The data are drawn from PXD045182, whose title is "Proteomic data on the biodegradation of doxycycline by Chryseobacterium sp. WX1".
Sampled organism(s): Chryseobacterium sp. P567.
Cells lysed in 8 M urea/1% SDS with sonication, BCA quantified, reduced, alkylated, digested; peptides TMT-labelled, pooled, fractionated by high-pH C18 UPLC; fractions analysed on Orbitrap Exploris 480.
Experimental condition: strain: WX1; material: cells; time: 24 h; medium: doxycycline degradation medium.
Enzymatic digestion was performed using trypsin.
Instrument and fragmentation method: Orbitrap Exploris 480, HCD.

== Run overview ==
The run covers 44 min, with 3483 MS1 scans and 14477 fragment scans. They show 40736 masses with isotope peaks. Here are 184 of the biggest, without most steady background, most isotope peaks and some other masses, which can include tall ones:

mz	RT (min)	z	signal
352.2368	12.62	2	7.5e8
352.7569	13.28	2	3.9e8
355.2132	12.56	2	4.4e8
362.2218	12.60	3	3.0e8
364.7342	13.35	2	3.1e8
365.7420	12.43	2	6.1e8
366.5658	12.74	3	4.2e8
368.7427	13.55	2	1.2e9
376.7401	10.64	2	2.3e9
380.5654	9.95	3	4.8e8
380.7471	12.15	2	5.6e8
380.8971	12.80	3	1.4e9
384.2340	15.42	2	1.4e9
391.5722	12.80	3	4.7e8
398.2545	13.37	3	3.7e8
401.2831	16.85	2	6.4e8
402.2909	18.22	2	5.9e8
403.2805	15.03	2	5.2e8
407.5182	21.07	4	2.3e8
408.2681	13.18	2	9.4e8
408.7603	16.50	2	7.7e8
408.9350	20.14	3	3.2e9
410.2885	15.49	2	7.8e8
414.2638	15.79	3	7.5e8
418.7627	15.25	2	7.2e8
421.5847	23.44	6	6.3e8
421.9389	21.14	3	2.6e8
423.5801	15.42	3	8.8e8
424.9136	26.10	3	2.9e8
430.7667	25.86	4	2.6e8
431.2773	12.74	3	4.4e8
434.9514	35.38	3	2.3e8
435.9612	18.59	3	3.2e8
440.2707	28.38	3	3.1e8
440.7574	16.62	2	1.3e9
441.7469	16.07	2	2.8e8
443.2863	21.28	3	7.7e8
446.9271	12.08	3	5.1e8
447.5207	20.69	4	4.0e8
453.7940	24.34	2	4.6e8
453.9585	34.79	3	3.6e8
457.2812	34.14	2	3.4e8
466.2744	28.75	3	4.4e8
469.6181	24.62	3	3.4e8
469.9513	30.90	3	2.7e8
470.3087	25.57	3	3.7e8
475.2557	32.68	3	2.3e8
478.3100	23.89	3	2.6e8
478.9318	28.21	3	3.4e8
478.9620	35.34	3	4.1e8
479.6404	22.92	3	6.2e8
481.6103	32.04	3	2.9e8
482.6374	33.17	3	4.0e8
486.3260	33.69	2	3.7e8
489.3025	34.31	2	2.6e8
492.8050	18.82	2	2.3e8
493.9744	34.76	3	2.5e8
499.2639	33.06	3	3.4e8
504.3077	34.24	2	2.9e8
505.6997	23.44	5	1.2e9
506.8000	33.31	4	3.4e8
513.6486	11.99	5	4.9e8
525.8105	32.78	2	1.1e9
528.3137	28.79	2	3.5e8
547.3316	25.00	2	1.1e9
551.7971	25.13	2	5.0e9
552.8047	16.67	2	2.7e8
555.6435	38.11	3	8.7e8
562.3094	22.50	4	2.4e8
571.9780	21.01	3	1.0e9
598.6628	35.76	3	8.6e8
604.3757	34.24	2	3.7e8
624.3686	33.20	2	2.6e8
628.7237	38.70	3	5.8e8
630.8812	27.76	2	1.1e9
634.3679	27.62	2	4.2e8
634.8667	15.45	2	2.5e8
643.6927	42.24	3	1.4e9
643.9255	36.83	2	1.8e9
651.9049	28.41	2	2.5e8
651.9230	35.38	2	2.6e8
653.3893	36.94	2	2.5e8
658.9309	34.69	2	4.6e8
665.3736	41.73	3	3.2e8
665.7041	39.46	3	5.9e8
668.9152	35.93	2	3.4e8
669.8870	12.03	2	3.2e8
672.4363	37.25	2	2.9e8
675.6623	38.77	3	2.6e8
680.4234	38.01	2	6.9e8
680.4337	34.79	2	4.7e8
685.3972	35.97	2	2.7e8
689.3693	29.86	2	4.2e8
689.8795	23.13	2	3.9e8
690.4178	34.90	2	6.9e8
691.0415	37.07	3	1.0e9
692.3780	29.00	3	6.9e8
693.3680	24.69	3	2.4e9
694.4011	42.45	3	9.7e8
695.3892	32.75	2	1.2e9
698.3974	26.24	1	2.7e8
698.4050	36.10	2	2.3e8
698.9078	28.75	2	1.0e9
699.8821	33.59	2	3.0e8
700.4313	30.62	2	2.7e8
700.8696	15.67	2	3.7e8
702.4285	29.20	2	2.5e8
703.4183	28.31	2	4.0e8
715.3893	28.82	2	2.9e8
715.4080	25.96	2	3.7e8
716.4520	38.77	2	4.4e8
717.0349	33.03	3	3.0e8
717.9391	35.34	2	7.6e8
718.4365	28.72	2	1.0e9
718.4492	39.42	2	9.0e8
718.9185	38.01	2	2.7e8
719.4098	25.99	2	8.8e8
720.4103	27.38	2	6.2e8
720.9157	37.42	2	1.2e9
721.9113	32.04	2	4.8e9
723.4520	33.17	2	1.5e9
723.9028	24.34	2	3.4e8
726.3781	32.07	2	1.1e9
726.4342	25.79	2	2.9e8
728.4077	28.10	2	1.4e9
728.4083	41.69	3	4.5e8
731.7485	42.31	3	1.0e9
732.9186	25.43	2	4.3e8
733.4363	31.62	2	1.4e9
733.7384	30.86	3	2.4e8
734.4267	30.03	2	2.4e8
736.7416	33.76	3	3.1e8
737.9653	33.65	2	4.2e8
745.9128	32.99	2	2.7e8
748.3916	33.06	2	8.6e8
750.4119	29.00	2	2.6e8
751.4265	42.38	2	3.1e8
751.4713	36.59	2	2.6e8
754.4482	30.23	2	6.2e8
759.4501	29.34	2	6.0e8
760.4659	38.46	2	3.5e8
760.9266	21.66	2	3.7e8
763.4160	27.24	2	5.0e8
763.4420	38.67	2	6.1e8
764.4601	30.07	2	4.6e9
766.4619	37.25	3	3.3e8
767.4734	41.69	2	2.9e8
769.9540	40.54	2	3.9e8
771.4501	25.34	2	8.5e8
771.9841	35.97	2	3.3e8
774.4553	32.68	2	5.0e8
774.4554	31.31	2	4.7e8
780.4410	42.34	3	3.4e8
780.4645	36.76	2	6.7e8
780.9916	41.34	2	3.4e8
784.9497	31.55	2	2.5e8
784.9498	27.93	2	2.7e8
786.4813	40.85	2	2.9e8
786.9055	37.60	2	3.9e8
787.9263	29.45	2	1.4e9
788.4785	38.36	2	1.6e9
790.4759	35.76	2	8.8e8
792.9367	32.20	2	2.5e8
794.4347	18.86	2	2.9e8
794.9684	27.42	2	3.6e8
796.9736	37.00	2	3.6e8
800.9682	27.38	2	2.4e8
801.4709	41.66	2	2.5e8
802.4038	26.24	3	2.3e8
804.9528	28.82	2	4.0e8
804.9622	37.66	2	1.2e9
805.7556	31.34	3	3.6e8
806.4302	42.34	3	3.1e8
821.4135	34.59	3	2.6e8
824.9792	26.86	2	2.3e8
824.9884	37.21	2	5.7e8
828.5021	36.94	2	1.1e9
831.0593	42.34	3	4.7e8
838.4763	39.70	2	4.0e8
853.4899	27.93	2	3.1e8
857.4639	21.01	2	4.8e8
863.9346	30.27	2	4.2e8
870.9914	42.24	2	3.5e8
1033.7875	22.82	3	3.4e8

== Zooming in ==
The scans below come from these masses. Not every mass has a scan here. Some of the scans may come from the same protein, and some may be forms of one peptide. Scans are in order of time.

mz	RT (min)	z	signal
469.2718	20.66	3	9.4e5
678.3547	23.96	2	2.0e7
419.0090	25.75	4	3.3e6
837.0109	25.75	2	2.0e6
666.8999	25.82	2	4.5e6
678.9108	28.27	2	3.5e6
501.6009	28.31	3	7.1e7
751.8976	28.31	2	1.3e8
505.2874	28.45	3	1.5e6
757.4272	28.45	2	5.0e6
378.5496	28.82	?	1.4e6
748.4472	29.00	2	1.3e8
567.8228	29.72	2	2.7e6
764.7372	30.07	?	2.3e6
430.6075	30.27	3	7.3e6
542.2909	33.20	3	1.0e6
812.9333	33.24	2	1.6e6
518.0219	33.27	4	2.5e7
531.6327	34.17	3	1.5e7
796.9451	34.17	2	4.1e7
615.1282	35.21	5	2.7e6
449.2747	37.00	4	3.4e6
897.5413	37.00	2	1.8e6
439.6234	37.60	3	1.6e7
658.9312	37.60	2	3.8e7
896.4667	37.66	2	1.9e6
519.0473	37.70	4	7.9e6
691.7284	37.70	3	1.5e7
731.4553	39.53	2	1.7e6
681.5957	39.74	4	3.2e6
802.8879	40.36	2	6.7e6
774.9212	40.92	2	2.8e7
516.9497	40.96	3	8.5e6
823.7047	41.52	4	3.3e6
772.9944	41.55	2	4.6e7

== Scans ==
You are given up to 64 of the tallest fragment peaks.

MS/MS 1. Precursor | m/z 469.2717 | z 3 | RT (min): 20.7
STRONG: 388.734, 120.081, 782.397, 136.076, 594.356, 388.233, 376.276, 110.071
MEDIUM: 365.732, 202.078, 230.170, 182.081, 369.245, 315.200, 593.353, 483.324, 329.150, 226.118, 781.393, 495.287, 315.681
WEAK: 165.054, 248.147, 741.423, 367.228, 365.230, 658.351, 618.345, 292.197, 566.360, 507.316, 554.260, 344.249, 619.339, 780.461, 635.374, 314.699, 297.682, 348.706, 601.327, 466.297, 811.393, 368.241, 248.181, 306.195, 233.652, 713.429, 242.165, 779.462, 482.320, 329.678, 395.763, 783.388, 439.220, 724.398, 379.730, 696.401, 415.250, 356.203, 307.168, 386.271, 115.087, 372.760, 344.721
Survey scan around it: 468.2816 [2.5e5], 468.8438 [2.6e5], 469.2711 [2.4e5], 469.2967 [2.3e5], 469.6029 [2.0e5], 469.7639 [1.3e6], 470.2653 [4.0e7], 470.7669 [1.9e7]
Assignment: [+229.1629]-HQYIQMK[+229.1629] [60%]; other [40%]
From: Glutamate--tRNA ligase (gltX, A0AAD1DV95, Chryseobacterium indologenes), if the peptide is right
Ions assigned: 136.076 [imm(Y)] | 376.276 [y1+] | 110.071 [imm(H)] | 230.170 [intact tag] | 495.287 [b2+] | 248.147 [b2++] | 367.228 [b1+] | 658.351 [b3+] | 618.345 [y3-NH3+] | 507.316 [y2+] | 635.374 [y3+] | 329.678 [b3++]

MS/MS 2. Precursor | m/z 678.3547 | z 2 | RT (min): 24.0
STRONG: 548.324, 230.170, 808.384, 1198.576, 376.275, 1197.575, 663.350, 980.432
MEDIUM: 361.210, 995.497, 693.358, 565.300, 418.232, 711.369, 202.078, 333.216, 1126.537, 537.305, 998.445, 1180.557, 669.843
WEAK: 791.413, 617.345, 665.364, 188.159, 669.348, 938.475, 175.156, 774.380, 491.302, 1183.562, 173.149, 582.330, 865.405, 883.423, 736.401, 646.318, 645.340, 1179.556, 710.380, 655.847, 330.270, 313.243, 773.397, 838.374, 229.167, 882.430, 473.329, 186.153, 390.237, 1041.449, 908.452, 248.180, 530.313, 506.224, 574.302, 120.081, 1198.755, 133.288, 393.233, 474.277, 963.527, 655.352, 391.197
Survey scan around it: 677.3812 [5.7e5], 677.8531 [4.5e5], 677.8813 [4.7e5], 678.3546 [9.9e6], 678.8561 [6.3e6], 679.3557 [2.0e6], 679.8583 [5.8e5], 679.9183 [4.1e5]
Assignment: [+229.1629]-MGFQN[+0.9840]GDK[+229.1629] [99%]
From: Zinc metalloprotease (rseP, A0A411DPE6, Chryseobacterium indologenes)
Ions assigned: 548.324 [y3+] | 230.170 [intact tag] | 808.384 [b5+] | 376.275 [y1+] | 663.350 [y4+] | 980.432 [b7+] | 361.210 [b1+] | 995.497 [y7+] | 693.358 [b4+] | 565.300 [b3+] | 418.232 [b2+] | 333.216 [a1+] | 537.305 [a3+] | 669.843 [p-NH3++] | 791.413 [y5+] | 665.364 [a4+] | 669.348 [p-H2O++] | 938.475 [y6+] | 774.380 [y5-NH3+] | 491.302 [y2+] | 865.405 [b6+] | 646.318 [y4-NH3+] | 645.340 [y4-H2O+] | 773.397 [y5-H2O+] | 390.237 [a2+] | 530.313 [y3-H2O+] | 120.081 [imm(F)] | 474.277 [y2-NH3+]

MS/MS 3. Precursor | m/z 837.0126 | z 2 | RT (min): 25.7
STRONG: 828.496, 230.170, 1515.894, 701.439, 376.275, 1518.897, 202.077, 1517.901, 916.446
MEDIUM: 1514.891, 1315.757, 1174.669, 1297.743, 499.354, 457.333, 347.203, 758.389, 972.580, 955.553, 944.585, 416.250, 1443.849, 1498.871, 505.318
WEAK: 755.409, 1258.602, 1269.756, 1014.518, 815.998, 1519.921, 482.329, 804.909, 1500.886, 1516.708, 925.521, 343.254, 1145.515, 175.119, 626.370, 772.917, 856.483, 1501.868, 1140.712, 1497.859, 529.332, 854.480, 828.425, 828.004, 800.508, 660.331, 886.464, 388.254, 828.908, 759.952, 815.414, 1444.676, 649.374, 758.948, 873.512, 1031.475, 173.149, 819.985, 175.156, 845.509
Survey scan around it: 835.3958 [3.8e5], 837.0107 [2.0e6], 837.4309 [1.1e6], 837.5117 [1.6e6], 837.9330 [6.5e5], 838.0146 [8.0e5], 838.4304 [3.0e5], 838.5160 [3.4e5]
Assignment: [+229.1629]-IRPNYVPVEK[+229.1629] [99%]
From: 23S rRNA (Guanosine(2251)-2'-O)-methyltransferase RlmB (rlmB, A0A411DJB4, Chryseobacterium indologenes)
Ions assigned: 828.496 [p-NH3++] | 230.170 [intact tag] | 701.439 [y4+] | 376.275 [y1+] | 1174.669 [y8+] | 1297.743 [b9+] | 499.354 [b2+] | 972.580 [b6+] | 955.553 [b6-NH3+] | 944.585 [a6+] | 505.318 [y2+] | 1269.756 [a9+] | 482.329 [b2-NH3+] | 343.254 [b1+] | 856.483 [b5-NH3+] | 828.004 [p-H2O++] | 800.508 [y5+] | 649.374 [b9++] | 873.512 [b5+]

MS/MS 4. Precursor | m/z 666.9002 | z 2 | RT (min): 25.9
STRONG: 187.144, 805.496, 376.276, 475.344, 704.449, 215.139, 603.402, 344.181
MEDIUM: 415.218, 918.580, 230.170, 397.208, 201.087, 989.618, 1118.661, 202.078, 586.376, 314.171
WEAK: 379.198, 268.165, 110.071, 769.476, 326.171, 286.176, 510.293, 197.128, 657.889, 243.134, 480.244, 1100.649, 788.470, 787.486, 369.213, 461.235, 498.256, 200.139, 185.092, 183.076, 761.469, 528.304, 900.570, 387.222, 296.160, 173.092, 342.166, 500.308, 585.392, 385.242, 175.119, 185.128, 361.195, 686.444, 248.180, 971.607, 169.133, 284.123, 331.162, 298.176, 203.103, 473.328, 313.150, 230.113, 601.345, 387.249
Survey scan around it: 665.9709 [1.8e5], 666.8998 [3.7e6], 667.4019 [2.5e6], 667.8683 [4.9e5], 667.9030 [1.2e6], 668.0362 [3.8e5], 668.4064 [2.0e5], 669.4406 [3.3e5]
Assignment: TIEALTTQVK[+229.1629] [99%]
From: Zinc metalloprotease (rseP, A0A411DPE6, Chryseobacterium indologenes)
Ions assigned: 187.144 [a2+] | 805.496 [y5+] | 376.276 [y1+] | 475.344 [y2+] | 704.449 [y4+] | 215.139 [b2+] | 603.402 [y3+] | 344.181 [b3+] | 415.218 [b4+] | 918.580 [y6+] | 230.170 [intact tag] | 397.208 [b4-H2O+] | 201.087 [int. EA] | 989.618 [y7+] | 1118.661 [y8+] | 586.376 [y3-NH3+] | 314.171 [int. IEA] | 268.165 [int. ALT-H2O] | 326.171 [b3-H2O+] | 286.176 [int. ALT] | 510.293 [b5-H2O+] | 197.128 [b2-H2O+] | 657.889 [p-H2O++] | 243.134 [int. IE] | 1100.649 [y8-H2O+] | 788.470 [y5-NH3+] | 787.486 [y5-H2O+] | 185.092 [int. TT-H2O] | 183.076 [int. EA-H2O] | 528.304 [b5+] | 900.570 [y6-H2O+] | 387.222 [a4+] | 296.160 [int. IEA-H2O] | 173.092 [int. EA-CO] | 500.308 [a5+] | 585.392 [y3-H2O+] | 185.128 [int. AL] | 686.444 [y4-H2O+] | 971.607 [y7-H2O+] | 331.162 [int. TTQ] | 203.103 [int. TT] | 313.150 [int. TTQ-H2O] | 230.113 [int. TQ]

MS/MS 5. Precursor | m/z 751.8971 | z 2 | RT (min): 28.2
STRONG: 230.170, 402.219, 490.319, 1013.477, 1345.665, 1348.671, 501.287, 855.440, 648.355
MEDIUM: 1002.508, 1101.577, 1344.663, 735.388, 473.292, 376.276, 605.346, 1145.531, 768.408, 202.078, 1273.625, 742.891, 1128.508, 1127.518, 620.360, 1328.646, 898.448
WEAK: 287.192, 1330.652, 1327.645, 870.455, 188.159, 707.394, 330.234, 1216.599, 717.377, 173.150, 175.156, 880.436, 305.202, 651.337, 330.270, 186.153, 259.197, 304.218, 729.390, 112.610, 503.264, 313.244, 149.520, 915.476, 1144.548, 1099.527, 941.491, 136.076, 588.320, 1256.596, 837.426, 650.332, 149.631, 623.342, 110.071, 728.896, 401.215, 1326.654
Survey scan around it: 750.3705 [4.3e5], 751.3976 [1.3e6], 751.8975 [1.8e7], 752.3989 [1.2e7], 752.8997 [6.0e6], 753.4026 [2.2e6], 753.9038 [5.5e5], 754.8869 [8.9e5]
Assignment: [+229.1629]-GDVFSYDNK[+229.1629] [99%]
From: Glutamate--tRNA ligase (gltX, A0AAD1DV95, Chryseobacterium indologenes)
Ions assigned: 230.170 [intact tag] | 402.219 [b2+] | 490.319 [y2+] | 1013.477 [b7+] | 501.287 [b3+] | 855.440 [y5+] | 648.355 [b4+] | 1002.508 [y6+] | 1101.577 [y7+] | 735.388 [b5+] | 473.292 [a3+] | 376.276 [y1+] | 605.346 [y3+] | 768.408 [y4+] | 742.891 [p-H2O++] | 1127.518 [b8+] | 620.360 [a4+] | 898.448 [b6+] | 287.192 [b1+] | 870.455 [a6+] | 707.394 [a5+] | 1216.599 [y8+] | 717.377 [b5-H2O+] | 880.436 [b6-H2O+] | 259.197 [a1+] | 1099.527 [a8+] | 136.076 [imm(Y)] | 588.320 [y3-NH3+] | 837.426 [y5-H2O+]

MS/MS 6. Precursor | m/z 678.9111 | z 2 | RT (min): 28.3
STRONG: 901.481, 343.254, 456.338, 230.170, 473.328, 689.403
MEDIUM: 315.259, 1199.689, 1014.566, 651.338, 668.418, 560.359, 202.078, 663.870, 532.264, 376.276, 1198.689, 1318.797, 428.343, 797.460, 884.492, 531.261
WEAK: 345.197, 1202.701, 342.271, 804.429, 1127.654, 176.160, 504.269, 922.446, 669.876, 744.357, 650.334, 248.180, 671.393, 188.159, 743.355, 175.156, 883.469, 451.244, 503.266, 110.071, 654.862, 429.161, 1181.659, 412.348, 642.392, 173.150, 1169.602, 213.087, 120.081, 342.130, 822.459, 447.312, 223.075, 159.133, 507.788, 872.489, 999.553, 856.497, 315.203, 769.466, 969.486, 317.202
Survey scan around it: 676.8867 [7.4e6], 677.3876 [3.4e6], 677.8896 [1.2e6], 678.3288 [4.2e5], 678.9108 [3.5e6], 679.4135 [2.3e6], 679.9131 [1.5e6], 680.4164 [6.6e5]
Assignment: [+229.1629]-IIPDESPK[+229.1629] [99%]
From: Glutamate--tRNA ligase (gltX, A0AAD1DV95, Chryseobacterium indologenes)
Ions assigned: 901.481 [y6+] | 343.254 [b1+] | 456.338 [b2+] | 230.170 [intact tag] | 473.328 [y2+] | 689.403 [y4+] | 315.259 [a1+] | 1014.566 [y7+] | 668.418 [b4+] | 560.359 [y3+] | 376.276 [y1+] | 428.343 [a2+] | 797.460 [b5+] | 884.492 [b6+] | 804.429 [y5+] | 671.393 [y4-H2O+] | 883.469 [y6-H2O+] | 451.244 [y6++] | 429.161 [int. PDES] | 213.087 [int. PD] | 342.130 [int. PDE] | 507.788 [y7++] | 856.497 [a6+] | 769.466 [a5+]

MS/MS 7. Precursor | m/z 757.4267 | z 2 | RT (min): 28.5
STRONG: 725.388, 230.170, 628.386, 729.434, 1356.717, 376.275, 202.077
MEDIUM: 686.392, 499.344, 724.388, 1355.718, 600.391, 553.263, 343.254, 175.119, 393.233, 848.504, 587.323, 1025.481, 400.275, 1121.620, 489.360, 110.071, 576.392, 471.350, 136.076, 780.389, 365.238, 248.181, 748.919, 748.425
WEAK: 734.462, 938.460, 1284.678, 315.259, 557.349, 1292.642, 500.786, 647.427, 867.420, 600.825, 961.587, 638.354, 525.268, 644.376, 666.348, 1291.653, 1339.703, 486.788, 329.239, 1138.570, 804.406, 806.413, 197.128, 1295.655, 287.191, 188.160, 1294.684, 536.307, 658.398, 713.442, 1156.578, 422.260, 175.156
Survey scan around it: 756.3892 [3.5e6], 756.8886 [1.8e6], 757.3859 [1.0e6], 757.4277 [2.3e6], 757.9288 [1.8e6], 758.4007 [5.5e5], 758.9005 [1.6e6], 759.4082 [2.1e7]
Assignment: [+229.1629]-YC[+57.0215]INSASLK[+229.1629] [99%]
From: Multifunctional fusion protein (msrB, A0A411DLF3, Chryseobacterium indologenes)
Ions assigned: 230.170 [intact tag] | 376.275 [y1+] | 553.263 [b2+] | 393.233 [b1+] | 848.504 [y6+] | 1025.481 [b7+] | 1121.620 [y8+] | 489.360 [y2+] | 576.392 [y3+] | 471.350 [y2-H2O+] | 136.076 [imm(Y)] | 780.389 [b4+] | 365.238 [a1+] | 748.919 [p-NH3++] | 748.425 [p-H2O++] | 734.462 [y5+] | 938.460 [b6+] | 647.427 [y4+] | 867.420 [b5+] | 961.587 [y7+] | 638.354 [a3+] | 525.268 [a2+] | 666.348 [b3+] | 1138.570 [b8+]

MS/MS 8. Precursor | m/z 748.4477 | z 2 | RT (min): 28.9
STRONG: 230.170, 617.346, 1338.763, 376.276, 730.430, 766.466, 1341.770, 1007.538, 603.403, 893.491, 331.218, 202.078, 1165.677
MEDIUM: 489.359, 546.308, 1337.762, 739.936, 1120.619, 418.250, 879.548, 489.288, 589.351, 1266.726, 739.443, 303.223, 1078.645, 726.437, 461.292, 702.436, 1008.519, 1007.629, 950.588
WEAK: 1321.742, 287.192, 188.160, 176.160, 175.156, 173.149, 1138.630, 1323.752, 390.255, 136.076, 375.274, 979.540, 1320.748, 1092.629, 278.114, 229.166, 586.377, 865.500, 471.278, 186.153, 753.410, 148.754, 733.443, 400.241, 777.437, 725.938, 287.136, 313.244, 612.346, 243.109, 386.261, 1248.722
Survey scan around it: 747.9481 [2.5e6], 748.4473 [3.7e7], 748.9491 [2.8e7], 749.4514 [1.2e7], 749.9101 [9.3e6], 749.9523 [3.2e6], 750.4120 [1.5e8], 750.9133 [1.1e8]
Assignment: [+229.1629]-TSAGAIYNIK[+229.1629] [50%]; [+229.1629]-TSAGALYNIK[+229.1629] [50%]
I/L variants: identical fragment masses.
From: 23S rRNA (Guanosine(2251)-2'-O)-methyltransferase RlmB (rlmB, A0A411DJB4, Chryseobacterium indologenes)
Ions assigned for the leading candidate: 230.170 [intact tag] | 617.346 [b5+] | 376.276 [y1+] | 730.430 [b6+] | 766.466 [y4+] | 1007.538 [b8+] | 603.403 [y3+] | 893.491 [b7+] | 331.218 [b1+] | 1165.677 [y9+] | 489.359 [y2+] | 546.308 [b4+] | 739.936 [p-NH3++] | 1120.619 [b9+] | 418.250 [b2+] | 879.548 [y5+] | 489.288 [b3+] | 589.351 [a5+] | 739.443 [p-H2O++] | 303.223 [a1+] | 1078.645 [y8+] | 461.292 [a3+] | 702.436 [a6+] | 950.588 [y6+] | 390.255 [a2+] | 136.076 [imm(Y)] | 979.540 [a8+] | 1092.629 [a9+] | 278.114 [int. YN] | 586.377 [y3-NH3+] | 865.500 [a7+] | 471.278 [b3-H2O+] | 400.241 [b2-H2O+] | 287.136 [int. SAGA]

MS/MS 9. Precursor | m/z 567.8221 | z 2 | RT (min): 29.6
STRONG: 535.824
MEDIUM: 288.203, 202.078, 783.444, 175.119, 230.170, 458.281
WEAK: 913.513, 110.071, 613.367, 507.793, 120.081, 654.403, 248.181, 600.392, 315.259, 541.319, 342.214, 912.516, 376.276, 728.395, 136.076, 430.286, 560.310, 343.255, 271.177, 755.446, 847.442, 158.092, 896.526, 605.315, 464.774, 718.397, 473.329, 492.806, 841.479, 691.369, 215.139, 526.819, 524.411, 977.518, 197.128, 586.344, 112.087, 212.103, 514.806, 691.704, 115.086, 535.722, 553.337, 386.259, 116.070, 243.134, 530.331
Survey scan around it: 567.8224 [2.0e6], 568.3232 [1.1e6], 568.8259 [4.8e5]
Assignment: [+229.1629]-IDM[+15.9949]IELR [99%]
From: MoxR family ATPase (EU348_11940, A0A411DNA2, Chryseobacterium indologenes)
Ions assigned: 535.824 [p-CH4SO++] | 288.203 [y2+] | 783.444 [b5-CH4SO+] | 175.119 [y1+] | 230.170 [intact tag] | 458.281 [b2+] | 613.367 [y5-CH4SO+] | 654.403 [b4-CH4SO+] | 315.259 [a1+] | 541.319 [b3-CH4SO+] | 728.395 [y6-CH4SO+] | 430.286 [a2+] | 343.255 [b1+] | 271.177 [y2-NH3+] | 847.442 [b5+] | 158.092 [y1-NH3+] | 896.526 [b6-CH4SO+] | 605.315 [b3+] | 718.397 [b4+] | 112.087 [imm(R-NH3)] | 530.331 [y4+]

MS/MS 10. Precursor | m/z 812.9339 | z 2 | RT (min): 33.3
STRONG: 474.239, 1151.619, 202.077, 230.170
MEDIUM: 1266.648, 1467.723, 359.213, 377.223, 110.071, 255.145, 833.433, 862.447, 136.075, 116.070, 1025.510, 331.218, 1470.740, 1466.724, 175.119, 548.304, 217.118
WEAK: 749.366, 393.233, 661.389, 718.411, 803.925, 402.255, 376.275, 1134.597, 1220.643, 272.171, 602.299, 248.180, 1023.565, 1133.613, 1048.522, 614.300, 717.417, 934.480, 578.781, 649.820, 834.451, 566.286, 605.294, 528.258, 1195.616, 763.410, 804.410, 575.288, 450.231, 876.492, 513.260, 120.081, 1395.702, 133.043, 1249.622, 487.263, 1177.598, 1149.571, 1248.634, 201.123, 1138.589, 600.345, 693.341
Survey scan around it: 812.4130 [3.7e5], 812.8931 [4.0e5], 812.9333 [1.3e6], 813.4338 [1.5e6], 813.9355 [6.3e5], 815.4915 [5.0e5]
Assignment: [+229.1629]-EN[+0.9840]QFLYLGASPR [99%]
From: MoxR family ATPase (EU348_11940, A0A411DNA2, Chryseobacterium indologenes)
Ions assigned: 474.239 [b2+] | 1151.619 [y10+] | 230.170 [intact tag] | 1266.648 [b9+] | 359.213 [b1+] | 255.145 [y2-NH3+] | 862.447 [b5+] | 136.075 [imm(Y)] | 1025.510 [b6+] | 331.218 [a1+] | 175.119 [y1+] | 749.366 [b4+] | 803.925 [p-H2O++] | 1134.597 [y10-NH3+] | 272.171 [y2+] | 602.299 [b3+] | 1023.565 [y9+] | 1133.613 [y10-H2O+] | 834.451 [a5+] | 1195.616 [b8+] | 763.410 [y7+] | 804.410 [p-NH3++] | 876.492 [y8+] | 120.081 [imm(F)] | 1249.622 [b9-NH3+] | 487.263 [y5+] | 1177.598 [b8-H2O+] | 1248.634 [b9-H2O+] | 1138.589 [b7+] | 600.345 [y6+]

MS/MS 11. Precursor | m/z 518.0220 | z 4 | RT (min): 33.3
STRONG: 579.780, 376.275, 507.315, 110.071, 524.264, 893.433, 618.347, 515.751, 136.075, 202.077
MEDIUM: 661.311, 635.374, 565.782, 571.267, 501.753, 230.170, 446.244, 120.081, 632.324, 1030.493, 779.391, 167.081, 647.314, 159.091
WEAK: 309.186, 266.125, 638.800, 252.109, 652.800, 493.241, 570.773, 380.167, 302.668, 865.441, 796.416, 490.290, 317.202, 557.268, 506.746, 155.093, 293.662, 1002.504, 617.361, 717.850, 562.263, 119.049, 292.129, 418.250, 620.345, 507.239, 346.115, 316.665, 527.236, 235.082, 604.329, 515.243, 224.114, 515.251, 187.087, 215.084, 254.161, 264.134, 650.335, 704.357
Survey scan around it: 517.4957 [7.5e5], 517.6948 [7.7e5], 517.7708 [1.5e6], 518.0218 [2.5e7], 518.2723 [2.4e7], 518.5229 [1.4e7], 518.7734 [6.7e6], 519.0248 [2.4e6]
Assignment: [+229.1629]-SEWFNHQYIQMK[+229.1629] [99%]
From: Glutamate--tRNA ligase (gltX, A0AAD1DV95, Chryseobacterium indologenes)
Ions assigned: 579.780 [b7++] | 376.275 [y1+] | 507.315 [y2+] | 110.071 [imm(H)] | 893.433 [b5+] | 618.347 [y3-NH3+] | 515.751 [b6++] | 136.075 [imm(Y)] | 661.311 [b8++] | 635.374 [y3+] | 571.267 [b7-NH3++] | 230.170 [intact tag] | 446.244 [b2+] | 120.081 [imm(F)] | 632.324 [b3+] | 1030.493 [b6+] | 779.391 [b4+] | 159.091 [imm(W)] | 266.125 [int. HQ] | 252.109 [int. NH] | 652.800 [b8-NH3++] | 570.773 [b7-H2O++] | 380.167 [int. NHQ] | 865.441 [a5+] | 490.290 [y2-NH3+] | 317.202 [b1+] | 506.746 [b6-H2O++] | 1002.504 [a6+] | 617.361 [y3-H2O+] | 717.850 [b9++] | 292.129 [int. QY] | 418.250 [a2+] | 507.239 [b6-NH3++] | 527.236 [int. FNHQ] | 604.329 [a3+] | 224.114 [int. NH-CO] | 254.161 [y2++] | 264.134 [int. QY-CO]

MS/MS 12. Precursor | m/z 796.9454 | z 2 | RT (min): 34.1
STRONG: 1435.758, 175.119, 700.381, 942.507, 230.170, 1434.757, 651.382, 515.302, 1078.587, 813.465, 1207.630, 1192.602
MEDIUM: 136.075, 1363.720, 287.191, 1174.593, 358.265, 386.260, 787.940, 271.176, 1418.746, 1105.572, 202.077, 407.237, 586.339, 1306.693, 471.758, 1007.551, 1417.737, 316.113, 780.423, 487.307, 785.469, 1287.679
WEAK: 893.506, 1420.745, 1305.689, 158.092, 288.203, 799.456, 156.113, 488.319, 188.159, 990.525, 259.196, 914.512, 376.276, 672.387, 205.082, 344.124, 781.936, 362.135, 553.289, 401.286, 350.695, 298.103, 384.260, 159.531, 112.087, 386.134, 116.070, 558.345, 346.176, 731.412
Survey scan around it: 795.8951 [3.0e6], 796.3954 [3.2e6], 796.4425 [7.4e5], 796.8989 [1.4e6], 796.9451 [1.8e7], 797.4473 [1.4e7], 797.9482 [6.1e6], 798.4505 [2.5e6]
Assignment: [+229.1629]-GVEANIEYSIIR [99%]
From: Efflux RND transporter periplasmic adaptor subunit (EU348_22140, A0A411DTL4, Chryseobacterium indologenes)
Ions assigned: 175.119 [y1+] | 700.381 [b5+] | 942.507 [b7+] | 230.170 [intact tag] | 651.382 [y5+] | 515.302 [b3+] | 1078.587 [y9+] | 813.465 [b6+] | 1207.630 [y10+] | 1192.602 [b9+] | 136.075 [imm(Y)] | 287.191 [b1+] | 1174.593 [b9-H2O+] | 358.265 [a2+] | 386.260 [b2+] | 787.940 [p-H2O++] | 271.176 [y2-NH3+] | 1105.572 [b8+] | 586.339 [b4+] | 1306.693 [y11+] | 1007.551 [y8+] | 780.423 [y6+] | 487.307 [a3+] | 785.469 [a6+] | 1287.679 [b10-H2O+] | 893.506 [y7+] | 1305.689 [b10+] | 158.092 [y1-NH3+] | 288.203 [y2+] | 488.319 [y4+] | 990.525 [y8-NH3+] | 259.196 [a1+] | 914.512 [a7+] | 672.387 [a5+] | 401.286 [y3+] | 384.260 [y3-NH3+] | 112.087 [imm(R-NH3)] | 558.345 [a4+]

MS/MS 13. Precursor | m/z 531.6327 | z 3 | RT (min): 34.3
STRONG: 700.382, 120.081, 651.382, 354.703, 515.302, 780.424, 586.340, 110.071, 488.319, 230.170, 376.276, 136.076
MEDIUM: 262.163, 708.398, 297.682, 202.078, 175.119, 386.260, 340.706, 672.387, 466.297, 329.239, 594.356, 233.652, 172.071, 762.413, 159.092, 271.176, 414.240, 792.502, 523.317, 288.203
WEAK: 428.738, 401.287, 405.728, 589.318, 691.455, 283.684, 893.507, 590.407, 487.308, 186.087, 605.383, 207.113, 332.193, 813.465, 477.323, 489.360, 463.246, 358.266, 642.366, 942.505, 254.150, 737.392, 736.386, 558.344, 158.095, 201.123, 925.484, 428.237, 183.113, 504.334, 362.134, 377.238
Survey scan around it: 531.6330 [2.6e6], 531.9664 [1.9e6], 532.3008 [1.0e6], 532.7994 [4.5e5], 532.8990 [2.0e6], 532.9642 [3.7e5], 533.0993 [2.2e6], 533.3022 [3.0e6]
The same neutral mass as scan 12, at another charge and at about the same time. Shared peaks include scan 12's b7+, y1+, y2+, y3+, y4+, y5+, y6+ and y7+.
Assignment: [+229.1629]-GVEANIEYSIIR [98%]
From: Efflux RND transporter periplasmic adaptor subunit (EU348_22140, A0A411DTL4, Chryseobacterium indologenes)
Ions assigned: 700.382 [b5+] | 651.382 [y5+] | 515.302 [b3+] | 780.424 [y6+] | 586.340 [b4+] | 488.319 [y4+] | 230.170 [intact tag] | 136.076 [imm(Y)] | 175.119 [y1+] | 386.260 [b2+] | 672.387 [a5+] | 762.413 [y6-H2O+] | 271.176 [y2-NH3+] | 288.203 [y2+] | 401.287 [y3+] | 893.507 [y7+] | 487.308 [a3+] | 186.087 [int. AN] | 813.465 [b6+] | 358.266 [a2+] | 942.505 [b7+] | 558.344 [a4+] | 201.123 [int. SI] | 925.484 [b7-NH3+] | 183.113 [int. SI-H2O]

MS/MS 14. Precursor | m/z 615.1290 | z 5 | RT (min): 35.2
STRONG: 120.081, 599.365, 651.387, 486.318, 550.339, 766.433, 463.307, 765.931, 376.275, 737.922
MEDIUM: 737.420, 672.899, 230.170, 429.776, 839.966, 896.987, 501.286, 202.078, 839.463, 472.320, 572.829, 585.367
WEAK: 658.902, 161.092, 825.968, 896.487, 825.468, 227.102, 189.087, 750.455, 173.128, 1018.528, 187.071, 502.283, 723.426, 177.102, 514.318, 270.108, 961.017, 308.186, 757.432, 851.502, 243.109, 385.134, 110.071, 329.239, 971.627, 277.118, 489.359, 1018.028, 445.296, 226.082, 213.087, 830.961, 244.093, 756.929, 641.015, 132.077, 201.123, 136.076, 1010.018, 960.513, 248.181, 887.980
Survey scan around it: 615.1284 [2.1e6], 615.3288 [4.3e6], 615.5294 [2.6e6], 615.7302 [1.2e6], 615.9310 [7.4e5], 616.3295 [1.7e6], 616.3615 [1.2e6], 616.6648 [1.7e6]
Assignment: [+229.1629]-VGDK[+229.1629]LPEFEGFNQDGETVTSSK[+229.1629] [99%]
From: thioredoxin-dependent peroxiredoxin (EU348_18910, A0A411DS03, Chryseobacterium indologenes)
Ions assigned: 120.081 [imm(F)] | 599.365 [b7++] | 651.387 [y4+] | 486.318 [b5++] | 550.339 [y3+] | 766.433 [b10++ 13C] | 463.307 [y2+] | 765.931 [b10++] | 376.275 [y1+] | 737.922 [b9++ 13C] | 737.420 [b9++] | 672.899 [b8++] | 230.170 [intact tag] | 429.776 [b4++] | 839.966 [b11++ 13C] | 896.987 [b12++ 13C] | 501.286 [b3+] | 839.463 [b11++] | 161.092 [int. TS-CO] | 896.487 [b12++] | 227.102 [int. PE] | 189.087 [int. TS] | 750.455 [y5+] | 173.128 [int. TV-CO] | 1018.528 [b14++ 13C] | 187.071 [int. EG] | 961.017 [b13++ 13C] | 757.432 [b10-H2O++ 13C] | 851.502 [y6+] | 243.109 [int. NQ] | 329.239 [b1+] | 971.627 [b5+] | 277.118 [int. EF] | 1018.028 [b14++] | 445.296 [y2-H2O+] | 244.093 [int. QD] | 756.929 [b10-H2O++] | 201.123 [int. TV] | 960.513 [b13++] | 887.980 [b12-NH3++]

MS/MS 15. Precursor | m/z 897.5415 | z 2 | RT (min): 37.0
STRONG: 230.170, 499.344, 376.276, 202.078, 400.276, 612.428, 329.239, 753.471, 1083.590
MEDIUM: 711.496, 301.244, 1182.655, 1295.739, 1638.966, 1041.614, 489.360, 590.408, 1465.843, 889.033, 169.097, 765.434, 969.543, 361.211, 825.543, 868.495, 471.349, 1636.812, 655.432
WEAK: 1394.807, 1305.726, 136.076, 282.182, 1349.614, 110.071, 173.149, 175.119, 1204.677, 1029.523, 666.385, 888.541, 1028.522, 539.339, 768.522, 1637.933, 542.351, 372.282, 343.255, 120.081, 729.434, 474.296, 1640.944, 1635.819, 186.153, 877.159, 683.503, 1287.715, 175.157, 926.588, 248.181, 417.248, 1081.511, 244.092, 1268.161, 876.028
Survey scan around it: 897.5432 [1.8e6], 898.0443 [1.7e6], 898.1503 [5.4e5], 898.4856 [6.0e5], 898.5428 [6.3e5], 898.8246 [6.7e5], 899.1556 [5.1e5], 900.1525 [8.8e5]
Assignment: [+229.1629]-VAVLVNTDYTIK[+229.1629] [99%]
From: Transporter (EU348_12580, A0A411DNV3, Chryseobacterium indologenes)
Ions assigned: 230.170 [intact tag] | 499.344 [b3+] | 376.276 [y1+] | 400.276 [b2+] | 612.428 [b4+] | 329.239 [b1+] | 753.471 [y4+] | 1083.590 [y7+] | 711.496 [b5+] | 301.244 [a1+] | 1182.655 [y8+] | 1295.739 [y9+] | 1041.614 [b8+] | 489.360 [y2+] | 590.408 [y3+] | 1465.843 [y11+] | 889.033 [p-NH3++] | 969.543 [y6+] | 825.543 [b6+] | 868.495 [y5+] | 471.349 [a3+] | 1394.807 [y10+] | 1305.726 [b10+] | 136.076 [imm(Y)] | 1204.677 [b9+] | 888.541 [p-H2O++] | 372.282 [a2+] | 683.503 [a5+] | 1287.715 [b10-H2O+] | 926.588 [b7+]

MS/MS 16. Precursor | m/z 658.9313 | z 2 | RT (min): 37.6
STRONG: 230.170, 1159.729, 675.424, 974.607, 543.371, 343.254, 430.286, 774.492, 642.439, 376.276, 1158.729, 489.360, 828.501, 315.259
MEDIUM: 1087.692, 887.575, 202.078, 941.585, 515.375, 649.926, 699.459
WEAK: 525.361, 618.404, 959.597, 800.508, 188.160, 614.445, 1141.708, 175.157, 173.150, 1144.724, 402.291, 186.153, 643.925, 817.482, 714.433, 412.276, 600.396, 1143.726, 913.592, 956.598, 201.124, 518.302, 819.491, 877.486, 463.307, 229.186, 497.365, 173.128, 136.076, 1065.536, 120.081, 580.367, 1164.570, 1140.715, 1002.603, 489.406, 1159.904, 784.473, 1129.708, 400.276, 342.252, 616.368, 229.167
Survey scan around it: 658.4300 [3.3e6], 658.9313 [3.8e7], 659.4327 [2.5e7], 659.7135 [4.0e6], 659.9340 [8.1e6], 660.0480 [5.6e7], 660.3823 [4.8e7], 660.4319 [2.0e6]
Assignment: [+229.1629]-LSLVGELK[+229.1629] [98%]
From: Glutamate--tRNA ligase (gltX, A0AAD1DV95, Chryseobacterium indologenes)
Ions assigned: 230.170 [intact tag] | 675.424 [y4+] | 974.607 [y7+] | 543.371 [b3+] | 343.254 [b1+] | 430.286 [b2+] | 774.492 [y5+] | 642.439 [b4+] | 376.276 [y1+] | 489.360 [y2+] | 828.501 [b6+] | 315.259 [a1+] | 887.575 [y6+] | 941.585 [b7+] | 515.375 [a3+] | 649.926 [p-H2O++] | 699.459 [b5+] | 525.361 [b3-H2O+] | 618.404 [y3+] | 800.508 [a6+] | 614.445 [a4+] | 402.291 [a2+] | 412.276 [b2-H2O+] | 600.396 [y3-H2O+] | 913.592 [a7+] | 956.598 [y7-H2O+] | 201.124 [int. SL] | 173.128 [int. SL-CO]

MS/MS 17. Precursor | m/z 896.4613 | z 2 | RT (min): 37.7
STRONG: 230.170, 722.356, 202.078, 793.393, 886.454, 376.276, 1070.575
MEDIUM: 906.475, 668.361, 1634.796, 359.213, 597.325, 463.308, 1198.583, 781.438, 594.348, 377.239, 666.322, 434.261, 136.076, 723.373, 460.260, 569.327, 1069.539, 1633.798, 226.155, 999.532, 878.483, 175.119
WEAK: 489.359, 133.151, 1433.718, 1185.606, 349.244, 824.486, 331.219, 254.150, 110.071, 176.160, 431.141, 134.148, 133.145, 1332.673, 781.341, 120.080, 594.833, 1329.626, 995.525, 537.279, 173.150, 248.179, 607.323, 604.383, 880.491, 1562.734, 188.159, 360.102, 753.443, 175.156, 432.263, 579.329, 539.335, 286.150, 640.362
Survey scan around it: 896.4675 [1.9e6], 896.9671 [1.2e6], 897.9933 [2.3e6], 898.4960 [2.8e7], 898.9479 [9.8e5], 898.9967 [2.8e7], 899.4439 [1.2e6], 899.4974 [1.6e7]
Assignment: [+229.1629]-ETFDAIYEMSK[+229.1629] [99%]
From: 3-hydroxybutyryl-CoA dehydrogenase (EU348_10325, A0A411DMF8, Chryseobacterium indologenes)
Ions assigned: 230.170 [intact tag] | 722.356 [b4+] | 793.393 [b5+] | 886.454 [y5+] | 376.276 [y1+] | 1070.575 [y7+] | 906.475 [b6+] | 359.213 [b1+] | 463.308 [y2+] | 1198.583 [b8+] | 594.348 [y3+] | 136.076 [imm(Y)] | 460.260 [b2+] | 1069.539 [b7+] | 999.532 [y6+] | 878.483 [a6+] | 1433.718 [y10+] | 1185.606 [y8+] | 331.219 [a1+] | 1332.673 [y9+] | 120.080 [imm(F)] | 1329.626 [b9+] | 607.323 [b3+] | 432.263 [a2+] | 579.329 [a3+]

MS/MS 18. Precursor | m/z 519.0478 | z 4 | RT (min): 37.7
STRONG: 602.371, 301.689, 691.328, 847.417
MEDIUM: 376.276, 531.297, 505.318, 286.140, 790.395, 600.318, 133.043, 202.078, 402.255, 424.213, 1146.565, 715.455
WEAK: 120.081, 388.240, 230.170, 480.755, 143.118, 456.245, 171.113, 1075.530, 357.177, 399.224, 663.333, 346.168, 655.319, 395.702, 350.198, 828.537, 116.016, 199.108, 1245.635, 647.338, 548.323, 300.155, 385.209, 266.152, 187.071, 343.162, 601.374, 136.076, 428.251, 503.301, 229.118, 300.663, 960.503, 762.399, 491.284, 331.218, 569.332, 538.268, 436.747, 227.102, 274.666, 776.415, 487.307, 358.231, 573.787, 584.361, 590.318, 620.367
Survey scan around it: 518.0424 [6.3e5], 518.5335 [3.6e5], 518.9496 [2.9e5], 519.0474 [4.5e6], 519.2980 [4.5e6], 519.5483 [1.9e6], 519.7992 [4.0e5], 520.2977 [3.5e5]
Assignment: [+229.1629]-TAEC[+57.0215]VGIDAVIIPEK[+229.1629] [99%]
From: 23S rRNA (Guanosine(2251)-2'-O)-methyltransferase RlmB (rlmB, A0A411DJB4, Chryseobacterium indologenes)
Ions assigned: 602.371 [y3+] | 301.689 [y3++] | 691.328 [b4+] | 847.417 [b6+] | 376.276 [y1+] | 531.297 [b3+] | 505.318 [y2+] | 286.140 [int. GID] | 790.395 [b5+] | 133.043 [imm(C(cam))] | 402.255 [b2+] | 1146.565 [b9+] | 715.455 [y4+] | 230.170 [intact tag] | 143.118 [int. GI-CO] | 171.113 [int. GI] | 1075.530 [b8+] | 357.177 [int. GIDA] | 399.224 [int. IDAV] | 663.333 [a4+] | 828.537 [y5+] | 199.108 [int. PE-CO] | 1245.635 [b10+] | 300.155 [int. IDA] | 385.209 [int. VGID] | 187.071 [int. DA] | 503.301 [a3+] | 229.118 [int. ID] | 960.503 [b7+] | 762.399 [a5+] | 331.218 [b1+] | 227.102 [int. PE] | 487.307 [y2-H2O+] | 358.231 [y4++] | 584.361 [y3-H2O+]

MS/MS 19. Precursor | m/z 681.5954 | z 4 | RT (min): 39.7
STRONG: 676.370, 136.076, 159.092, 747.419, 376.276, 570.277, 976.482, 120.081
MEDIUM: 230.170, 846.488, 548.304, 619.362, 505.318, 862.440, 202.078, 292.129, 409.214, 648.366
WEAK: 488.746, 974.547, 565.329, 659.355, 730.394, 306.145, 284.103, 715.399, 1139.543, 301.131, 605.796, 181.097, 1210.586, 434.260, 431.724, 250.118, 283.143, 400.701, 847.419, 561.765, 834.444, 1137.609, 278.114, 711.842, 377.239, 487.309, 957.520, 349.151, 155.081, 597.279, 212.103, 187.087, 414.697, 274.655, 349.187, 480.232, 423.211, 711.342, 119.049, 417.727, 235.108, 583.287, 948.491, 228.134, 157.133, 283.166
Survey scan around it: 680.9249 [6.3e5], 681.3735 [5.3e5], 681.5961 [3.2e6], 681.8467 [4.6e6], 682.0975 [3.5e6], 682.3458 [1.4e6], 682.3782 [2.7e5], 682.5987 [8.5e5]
Assignment: [+229.1629]-FGNQWNYAATGFYQVAGNEK[+229.1629] [99%]
From: Transporter (EU348_12580, A0A411DNV3, Chryseobacterium indologenes)
Ions assigned: 136.076 [imm(Y)] | 159.092 [imm(W)] | 747.419 [y5+] | 376.276 [y1+] | 976.482 [b6+] | 120.081 [imm(F)] | 230.170 [intact tag] | 846.488 [y6+] | 548.304 [b3+] | 619.362 [y3+] | 505.318 [y2+] | 862.440 [b5+] | 292.129 [int. YQ] | 974.547 [y7+] | 659.355 [y4-NH3+] | 730.394 [y5-NH3+] | 306.145 [int. YAA] | 1139.543 [b7+] | 301.131 [int. WN] | 1210.586 [b8+] | 434.260 [b2+] | 250.118 [int. NY-CO] | 834.444 [a5+] | 1137.609 [y8+] | 278.114 [int. NY] | 377.239 [b1+] | 487.309 [y2-H2O+] | 957.520 [y7-NH3+] | 349.151 [int. NYA] | 235.108 [int. YA] | 948.491 [a6+] | 228.134 [int. QV]

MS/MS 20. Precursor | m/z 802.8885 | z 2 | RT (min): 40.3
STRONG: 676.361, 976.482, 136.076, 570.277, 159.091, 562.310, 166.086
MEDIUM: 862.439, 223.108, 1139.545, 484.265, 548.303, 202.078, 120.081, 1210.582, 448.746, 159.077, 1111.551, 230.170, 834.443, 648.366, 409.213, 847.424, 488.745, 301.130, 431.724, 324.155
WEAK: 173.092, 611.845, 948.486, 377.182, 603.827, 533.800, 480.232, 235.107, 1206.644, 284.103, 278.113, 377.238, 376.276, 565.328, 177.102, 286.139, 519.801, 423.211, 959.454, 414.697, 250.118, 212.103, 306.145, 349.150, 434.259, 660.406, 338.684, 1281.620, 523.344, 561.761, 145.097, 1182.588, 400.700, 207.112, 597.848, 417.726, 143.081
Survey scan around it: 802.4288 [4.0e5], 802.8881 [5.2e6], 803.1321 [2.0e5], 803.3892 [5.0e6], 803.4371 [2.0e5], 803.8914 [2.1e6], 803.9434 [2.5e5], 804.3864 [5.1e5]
Against scan 19, this peptide measures about 1118.59 Da lighter. Shared peaks include scan 19's b1+, b2+, b3+, b5+, b6+, b7+ and b8+.
Assignment: [+229.1629]-FGNQWNYAATGF [99%]
From: Transporter (EU348_12580, A0A411DNV3, Chryseobacterium indologenes)
Ions assigned: 676.361 [b4+] | 976.482 [b6+] | 136.076 [imm(Y)] | 159.091 [imm(W)] | 166.086 [y1+] | 862.439 [b5+] | 223.108 [y2+] | 1139.545 [b7+] | 548.303 [b3+] | 120.081 [imm(F)] | 1210.582 [b8+] | 159.077 [int. TG] | 1111.551 [a7+] | 230.170 [intact tag] | 834.443 [a5+] | 648.366 [a4+] | 301.130 [int. WN] | 324.155 [y3+] | 173.092 [int. AT] | 948.486 [a6+] | 377.182 [y4-H2O+] | 235.107 [int. YA] | 278.113 [int. NY] | 377.238 [b1+] | 959.454 [b6-NH3+] | 250.118 [int. NY-CO] | 306.145 [y3-H2O+] | 349.150 [int. NYA] | 434.259 [b2+] | 1281.620 [b9+] | 145.097 [int. AT-CO] | 1182.588 [a8+] | 207.112 [int. YA-CO] | 143.081 [int. AA]

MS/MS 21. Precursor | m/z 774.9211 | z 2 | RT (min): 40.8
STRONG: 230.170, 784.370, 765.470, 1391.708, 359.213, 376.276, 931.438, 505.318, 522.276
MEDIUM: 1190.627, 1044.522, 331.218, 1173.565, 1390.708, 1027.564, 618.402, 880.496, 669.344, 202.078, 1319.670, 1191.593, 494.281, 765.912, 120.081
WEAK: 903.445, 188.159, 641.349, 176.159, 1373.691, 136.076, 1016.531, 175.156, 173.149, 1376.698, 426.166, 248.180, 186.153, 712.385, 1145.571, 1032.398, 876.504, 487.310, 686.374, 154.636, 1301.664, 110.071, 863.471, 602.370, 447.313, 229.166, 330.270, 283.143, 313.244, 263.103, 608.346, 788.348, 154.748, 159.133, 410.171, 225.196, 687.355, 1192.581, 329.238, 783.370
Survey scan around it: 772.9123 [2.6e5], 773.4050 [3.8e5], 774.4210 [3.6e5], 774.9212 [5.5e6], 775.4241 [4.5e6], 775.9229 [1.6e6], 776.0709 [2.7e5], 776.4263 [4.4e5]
Assignment: [+229.1629]-EYFDFLEK[+229.1629] [99%]
From: Efflux RND transporter periplasmic adaptor subunit (EU348_22140, A0A411DTL4, Chryseobacterium indologenes)
Ions assigned: 230.170 [intact tag] | 784.370 [b4+] | 765.470 [y4+] | 359.213 [b1+] | 376.276 [y1+] | 931.438 [b5+] | 505.318 [y2+] | 522.276 [b2+] | 1190.627 [y7+] | 1044.522 [b6+] | 331.218 [a1+] | 1173.565 [b7+] | 1027.564 [y6+] | 618.402 [y3+] | 880.496 [y5+] | 669.344 [b3+] | 494.281 [a2+] | 765.912 [p-H2O++] | 120.081 [imm(F)] | 903.445 [a5+] | 641.349 [a3+] | 136.076 [imm(Y)] | 1016.531 [a6+] | 426.166 [int. YFD] | 1145.571 [a7+] | 487.310 [y2-H2O+] | 863.471 [y5-NH3+] | 263.103 [int. FD] | 410.171 [int. FDF]

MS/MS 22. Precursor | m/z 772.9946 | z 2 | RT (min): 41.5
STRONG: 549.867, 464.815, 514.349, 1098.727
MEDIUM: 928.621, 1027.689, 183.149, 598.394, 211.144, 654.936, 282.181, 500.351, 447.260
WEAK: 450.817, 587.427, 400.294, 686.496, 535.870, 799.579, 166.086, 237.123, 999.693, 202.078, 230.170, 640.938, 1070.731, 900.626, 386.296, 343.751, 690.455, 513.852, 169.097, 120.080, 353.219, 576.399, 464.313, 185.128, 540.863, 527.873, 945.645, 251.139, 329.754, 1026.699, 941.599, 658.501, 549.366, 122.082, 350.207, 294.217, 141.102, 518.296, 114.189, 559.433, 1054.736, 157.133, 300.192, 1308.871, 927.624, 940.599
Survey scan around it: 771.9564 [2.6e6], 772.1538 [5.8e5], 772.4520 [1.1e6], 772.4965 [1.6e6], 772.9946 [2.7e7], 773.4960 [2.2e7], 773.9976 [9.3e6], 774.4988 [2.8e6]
Assignment: [+229.1629]-K[+229.1629]VIEVAPLAF [99%]
From: PhoH-like protein (EG352_04370, A0A1Z3W0U7, Chryseobacterium indologenes)
Ions assigned: 549.867 [b6++] | 514.349 [b5++] | 1098.727 [b6+] | 928.621 [b4+] | 1027.689 [b5+] | 183.149 [int. PL-CO] | 598.394 [b7++] | 211.144 [int. PL] | 654.936 [b8++] | 282.181 [int. APL] | 447.260 [y4+] | 587.427 [b1+] | 686.496 [b2+] | 799.579 [b3+] | 166.086 [y1+] | 237.123 [y2+] | 999.693 [a5+] | 230.170 [intact tag] | 1070.731 [a6+] | 900.626 [a4+] | 690.455 [b9++] | 169.097 [int. AP] | 120.080 [imm(F)] | 353.219 [int. APLA] | 185.128 [int. LA] | 540.863 [b6-H2O++] | 658.501 [a2+] | 350.207 [y3+] | 141.102 [int. AP-CO] | 518.296 [y5+] | 559.433 [a1+] | 157.133 [int. LA-CO] | 1308.871 [b8+]

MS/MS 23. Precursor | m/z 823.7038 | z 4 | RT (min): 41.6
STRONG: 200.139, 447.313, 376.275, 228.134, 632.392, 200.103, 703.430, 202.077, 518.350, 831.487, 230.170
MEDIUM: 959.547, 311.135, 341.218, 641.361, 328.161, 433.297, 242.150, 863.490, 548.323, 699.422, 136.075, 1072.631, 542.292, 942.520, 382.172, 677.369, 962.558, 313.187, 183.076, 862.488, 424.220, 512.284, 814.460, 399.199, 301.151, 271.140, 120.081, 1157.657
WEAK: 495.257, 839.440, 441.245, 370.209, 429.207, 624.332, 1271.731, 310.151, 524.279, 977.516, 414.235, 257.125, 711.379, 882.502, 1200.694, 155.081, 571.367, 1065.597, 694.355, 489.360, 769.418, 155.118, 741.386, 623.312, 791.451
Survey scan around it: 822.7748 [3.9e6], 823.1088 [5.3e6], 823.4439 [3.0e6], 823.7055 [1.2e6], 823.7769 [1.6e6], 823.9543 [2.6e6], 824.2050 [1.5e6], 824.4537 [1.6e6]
Assignment: NIISNVQLQTAQAQLAQAQAQLQQANAAK[+229.1629] [99%]
From: Efflux RND transporter periplasmic adaptor subunit (EU348_22140, A0A411DTL4, Chryseobacterium indologenes)
Ions assigned: 200.139 [a2+] | 447.313 [y2+] | 376.275 [y1+] | 228.134 [b2+] | 632.392 [y4+] | 200.103 [int. AQ] | 703.430 [y5+] | 518.350 [y3+] | 831.487 [y6+] | 230.170 [intact tag] | 959.547 [y7+] | 341.218 [b3+] | 641.361 [b6+] | 328.161 [int. QAQ] | 242.150 [int. QL] | 1072.631 [y8+] | 542.292 [b5+] | 942.520 [y7-NH3+] | 313.187 [int. AQL] | 814.460 [y6-NH3+] | 399.199 [int. AQAQ] | 301.151 [int. SNV] | 271.140 [int. AQA] | 441.245 [int. QAQL] | 370.209 [int. QLQ] | 429.207 [int. SNVQ] | 624.332 [b6-NH3+] | 1271.731 [y10+] | 524.279 [b5-H2O+] | 414.235 [int. ISNV] | 257.125 [int. QQ] | 882.502 [b8+] | 1200.694 [y9+] | 769.418 [b7+]

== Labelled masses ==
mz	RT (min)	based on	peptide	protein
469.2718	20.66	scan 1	[+229.1629]-HQYIQMK[+229.1629] (uncertain)	gltX, if the peptide is right
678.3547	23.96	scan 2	[+229.1629]-MGFQN[+0.9840]GDK[+229.1629]	rseP
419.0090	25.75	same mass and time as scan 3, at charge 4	[+229.1629]-IRPNYVPVEK[+229.1629]	rlmB
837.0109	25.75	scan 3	[+229.1629]-IRPNYVPVEK[+229.1629]	rlmB
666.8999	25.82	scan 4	TIEALTTQVK[+229.1629]	rseP
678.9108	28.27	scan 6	[+229.1629]-IIPDESPK[+229.1629]	gltX
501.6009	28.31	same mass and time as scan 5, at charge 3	[+229.1629]-GDVFSYDNK[+229.1629]	gltX
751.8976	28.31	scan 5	[+229.1629]-GDVFSYDNK[+229.1629]	gltX
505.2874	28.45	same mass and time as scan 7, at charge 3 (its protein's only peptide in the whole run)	[+229.1629]-YC[+57.0215]INSASLK[+229.1629]	msrB (rests on one peptide)
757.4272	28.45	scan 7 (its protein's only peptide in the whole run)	[+229.1629]-YC[+57.0215]INSASLK[+229.1629]	msrB (rests on one peptide)
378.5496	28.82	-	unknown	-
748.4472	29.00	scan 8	[+229.1629]-TSAGAIYNIK[+229.1629] (I or L uncertain)	rlmB
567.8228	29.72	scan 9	[+229.1629]-IDM[+15.9949]IELR	MoxR family ATPase (A0A411DNA2)
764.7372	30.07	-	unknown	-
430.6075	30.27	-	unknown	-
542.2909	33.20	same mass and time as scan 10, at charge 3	[+229.1629]-EN[+0.9840]QFLYLGASPR	MoxR family ATPase (A0A411DNA2)
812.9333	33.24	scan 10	[+229.1629]-EN[+0.9840]QFLYLGASPR	MoxR family ATPase (A0A411DNA2)
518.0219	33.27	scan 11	[+229.1629]-SEWFNHQYIQMK[+229.1629]	gltX
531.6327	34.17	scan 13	[+229.1629]-GVEANIEYSIIR	Efflux RND transporter periplasmic adaptor subunit (A0A411DTL4)
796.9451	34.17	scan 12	[+229.1629]-GVEANIEYSIIR	Efflux RND transporter periplasmic adaptor subunit (A0A411DTL4)
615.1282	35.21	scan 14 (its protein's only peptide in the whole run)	[+229.1629]-VGDK[+229.1629]LPEFEGFNQDGETVTSSK[+229.1629]	thioredoxin-dependent peroxiredoxin (A0A411DS03) (rests on one peptide)
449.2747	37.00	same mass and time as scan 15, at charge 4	[+229.1629]-VAVLVNTDYTIK[+229.1629]	Transporter (A0A411DNV3)
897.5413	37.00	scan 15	[+229.1629]-VAVLVNTDYTIK[+229.1629]	Transporter (A0A411DNV3)
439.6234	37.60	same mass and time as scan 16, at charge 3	[+229.1629]-LSLVGELK[+229.1629]	gltX
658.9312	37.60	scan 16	[+229.1629]-LSLVGELK[+229.1629]	gltX
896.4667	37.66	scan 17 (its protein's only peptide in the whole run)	[+229.1629]-ETFDAIYEMSK[+229.1629]	3-hydroxybutyryl-CoA dehydrogenase (A0A411DMF8) (rests on one peptide)
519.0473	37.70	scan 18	[+229.1629]-TAEC[+57.0215]VGIDAVIIPEK[+229.1629]	rlmB
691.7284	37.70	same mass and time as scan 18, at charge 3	[+229.1629]-TAEC[+57.0215]VGIDAVIIPEK[+229.1629]	rlmB
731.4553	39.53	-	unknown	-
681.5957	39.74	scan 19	[+229.1629]-FGNQWNYAATGFYQVAGNEK[+229.1629]	Transporter (A0A411DNV3)
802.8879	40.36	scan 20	[+229.1629]-FGNQWNYAATGF	Transporter (A0A411DNV3)
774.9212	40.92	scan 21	[+229.1629]-EYFDFLEK[+229.1629]	Efflux RND transporter periplasmic adaptor subunit (A0A411DTL4)
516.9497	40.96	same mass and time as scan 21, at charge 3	[+229.1629]-EYFDFLEK[+229.1629]	Efflux RND transporter periplasmic adaptor subunit (A0A411DTL4)
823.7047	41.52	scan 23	NIISNVQLQTAQAQLAQAQAQLQQANAAK[+229.1629]	Efflux RND transporter periplasmic adaptor subunit (A0A411DTL4)
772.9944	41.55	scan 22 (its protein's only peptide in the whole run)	[+229.1629]-K[+229.1629]VIEVAPLAF	PhoH-like protein (A0A1Z3W0U7) (rests on one peptide)

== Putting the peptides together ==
- Scans 2 and 4: 2 peptides of Zinc metalloprotease (rseP, A0A411DPE6, Chryseobacterium indologenes). These scans cover residues 196-203 and 368-377 of its 496 residues.
- Scans 3, 8 and 18: 3 peptides of 23S rRNA (Guanosine(2251)-2'-O)-methyltransferase RlmB (rlmB, A0A411DJB4, Chryseobacterium indologenes). These scans cover residues 48-57, 115-129 and 141-150 of its 249 residues.
- Scans 5, 6, 11 and 16: 4 peptides of Glutamate--tRNA ligase (gltX, A0AAD1DV95, Chryseobacterium indologenes). These scans cover residues 67-74, 125-133, 343-354 and 467-474 of its 502 residues. Scan 1 may belong here too.
- Scans 9 and 10: 2 peptides of MoxR family ATPase (EU348_11940, A0A411DNA2, Chryseobacterium indologenes). These scans cover residues 28-34 and 266-277 of its 343 residues.
- Scans 12, 13, 21 and 23: 3 peptides of Efflux RND transporter periplasmic adaptor subunit (EU348_22140, A0A411DTL4, Chryseobacterium indologenes). These scans cover residues 134-162, 171-182 and 227-234 of its 395 residues.
- Scans 15, 19 and 20: 3 peptides of Transporter (EU348_12580, A0A411DNV3, Chryseobacterium indologenes). These scans cover residues 198-209 and 218-237 of its 315 residues.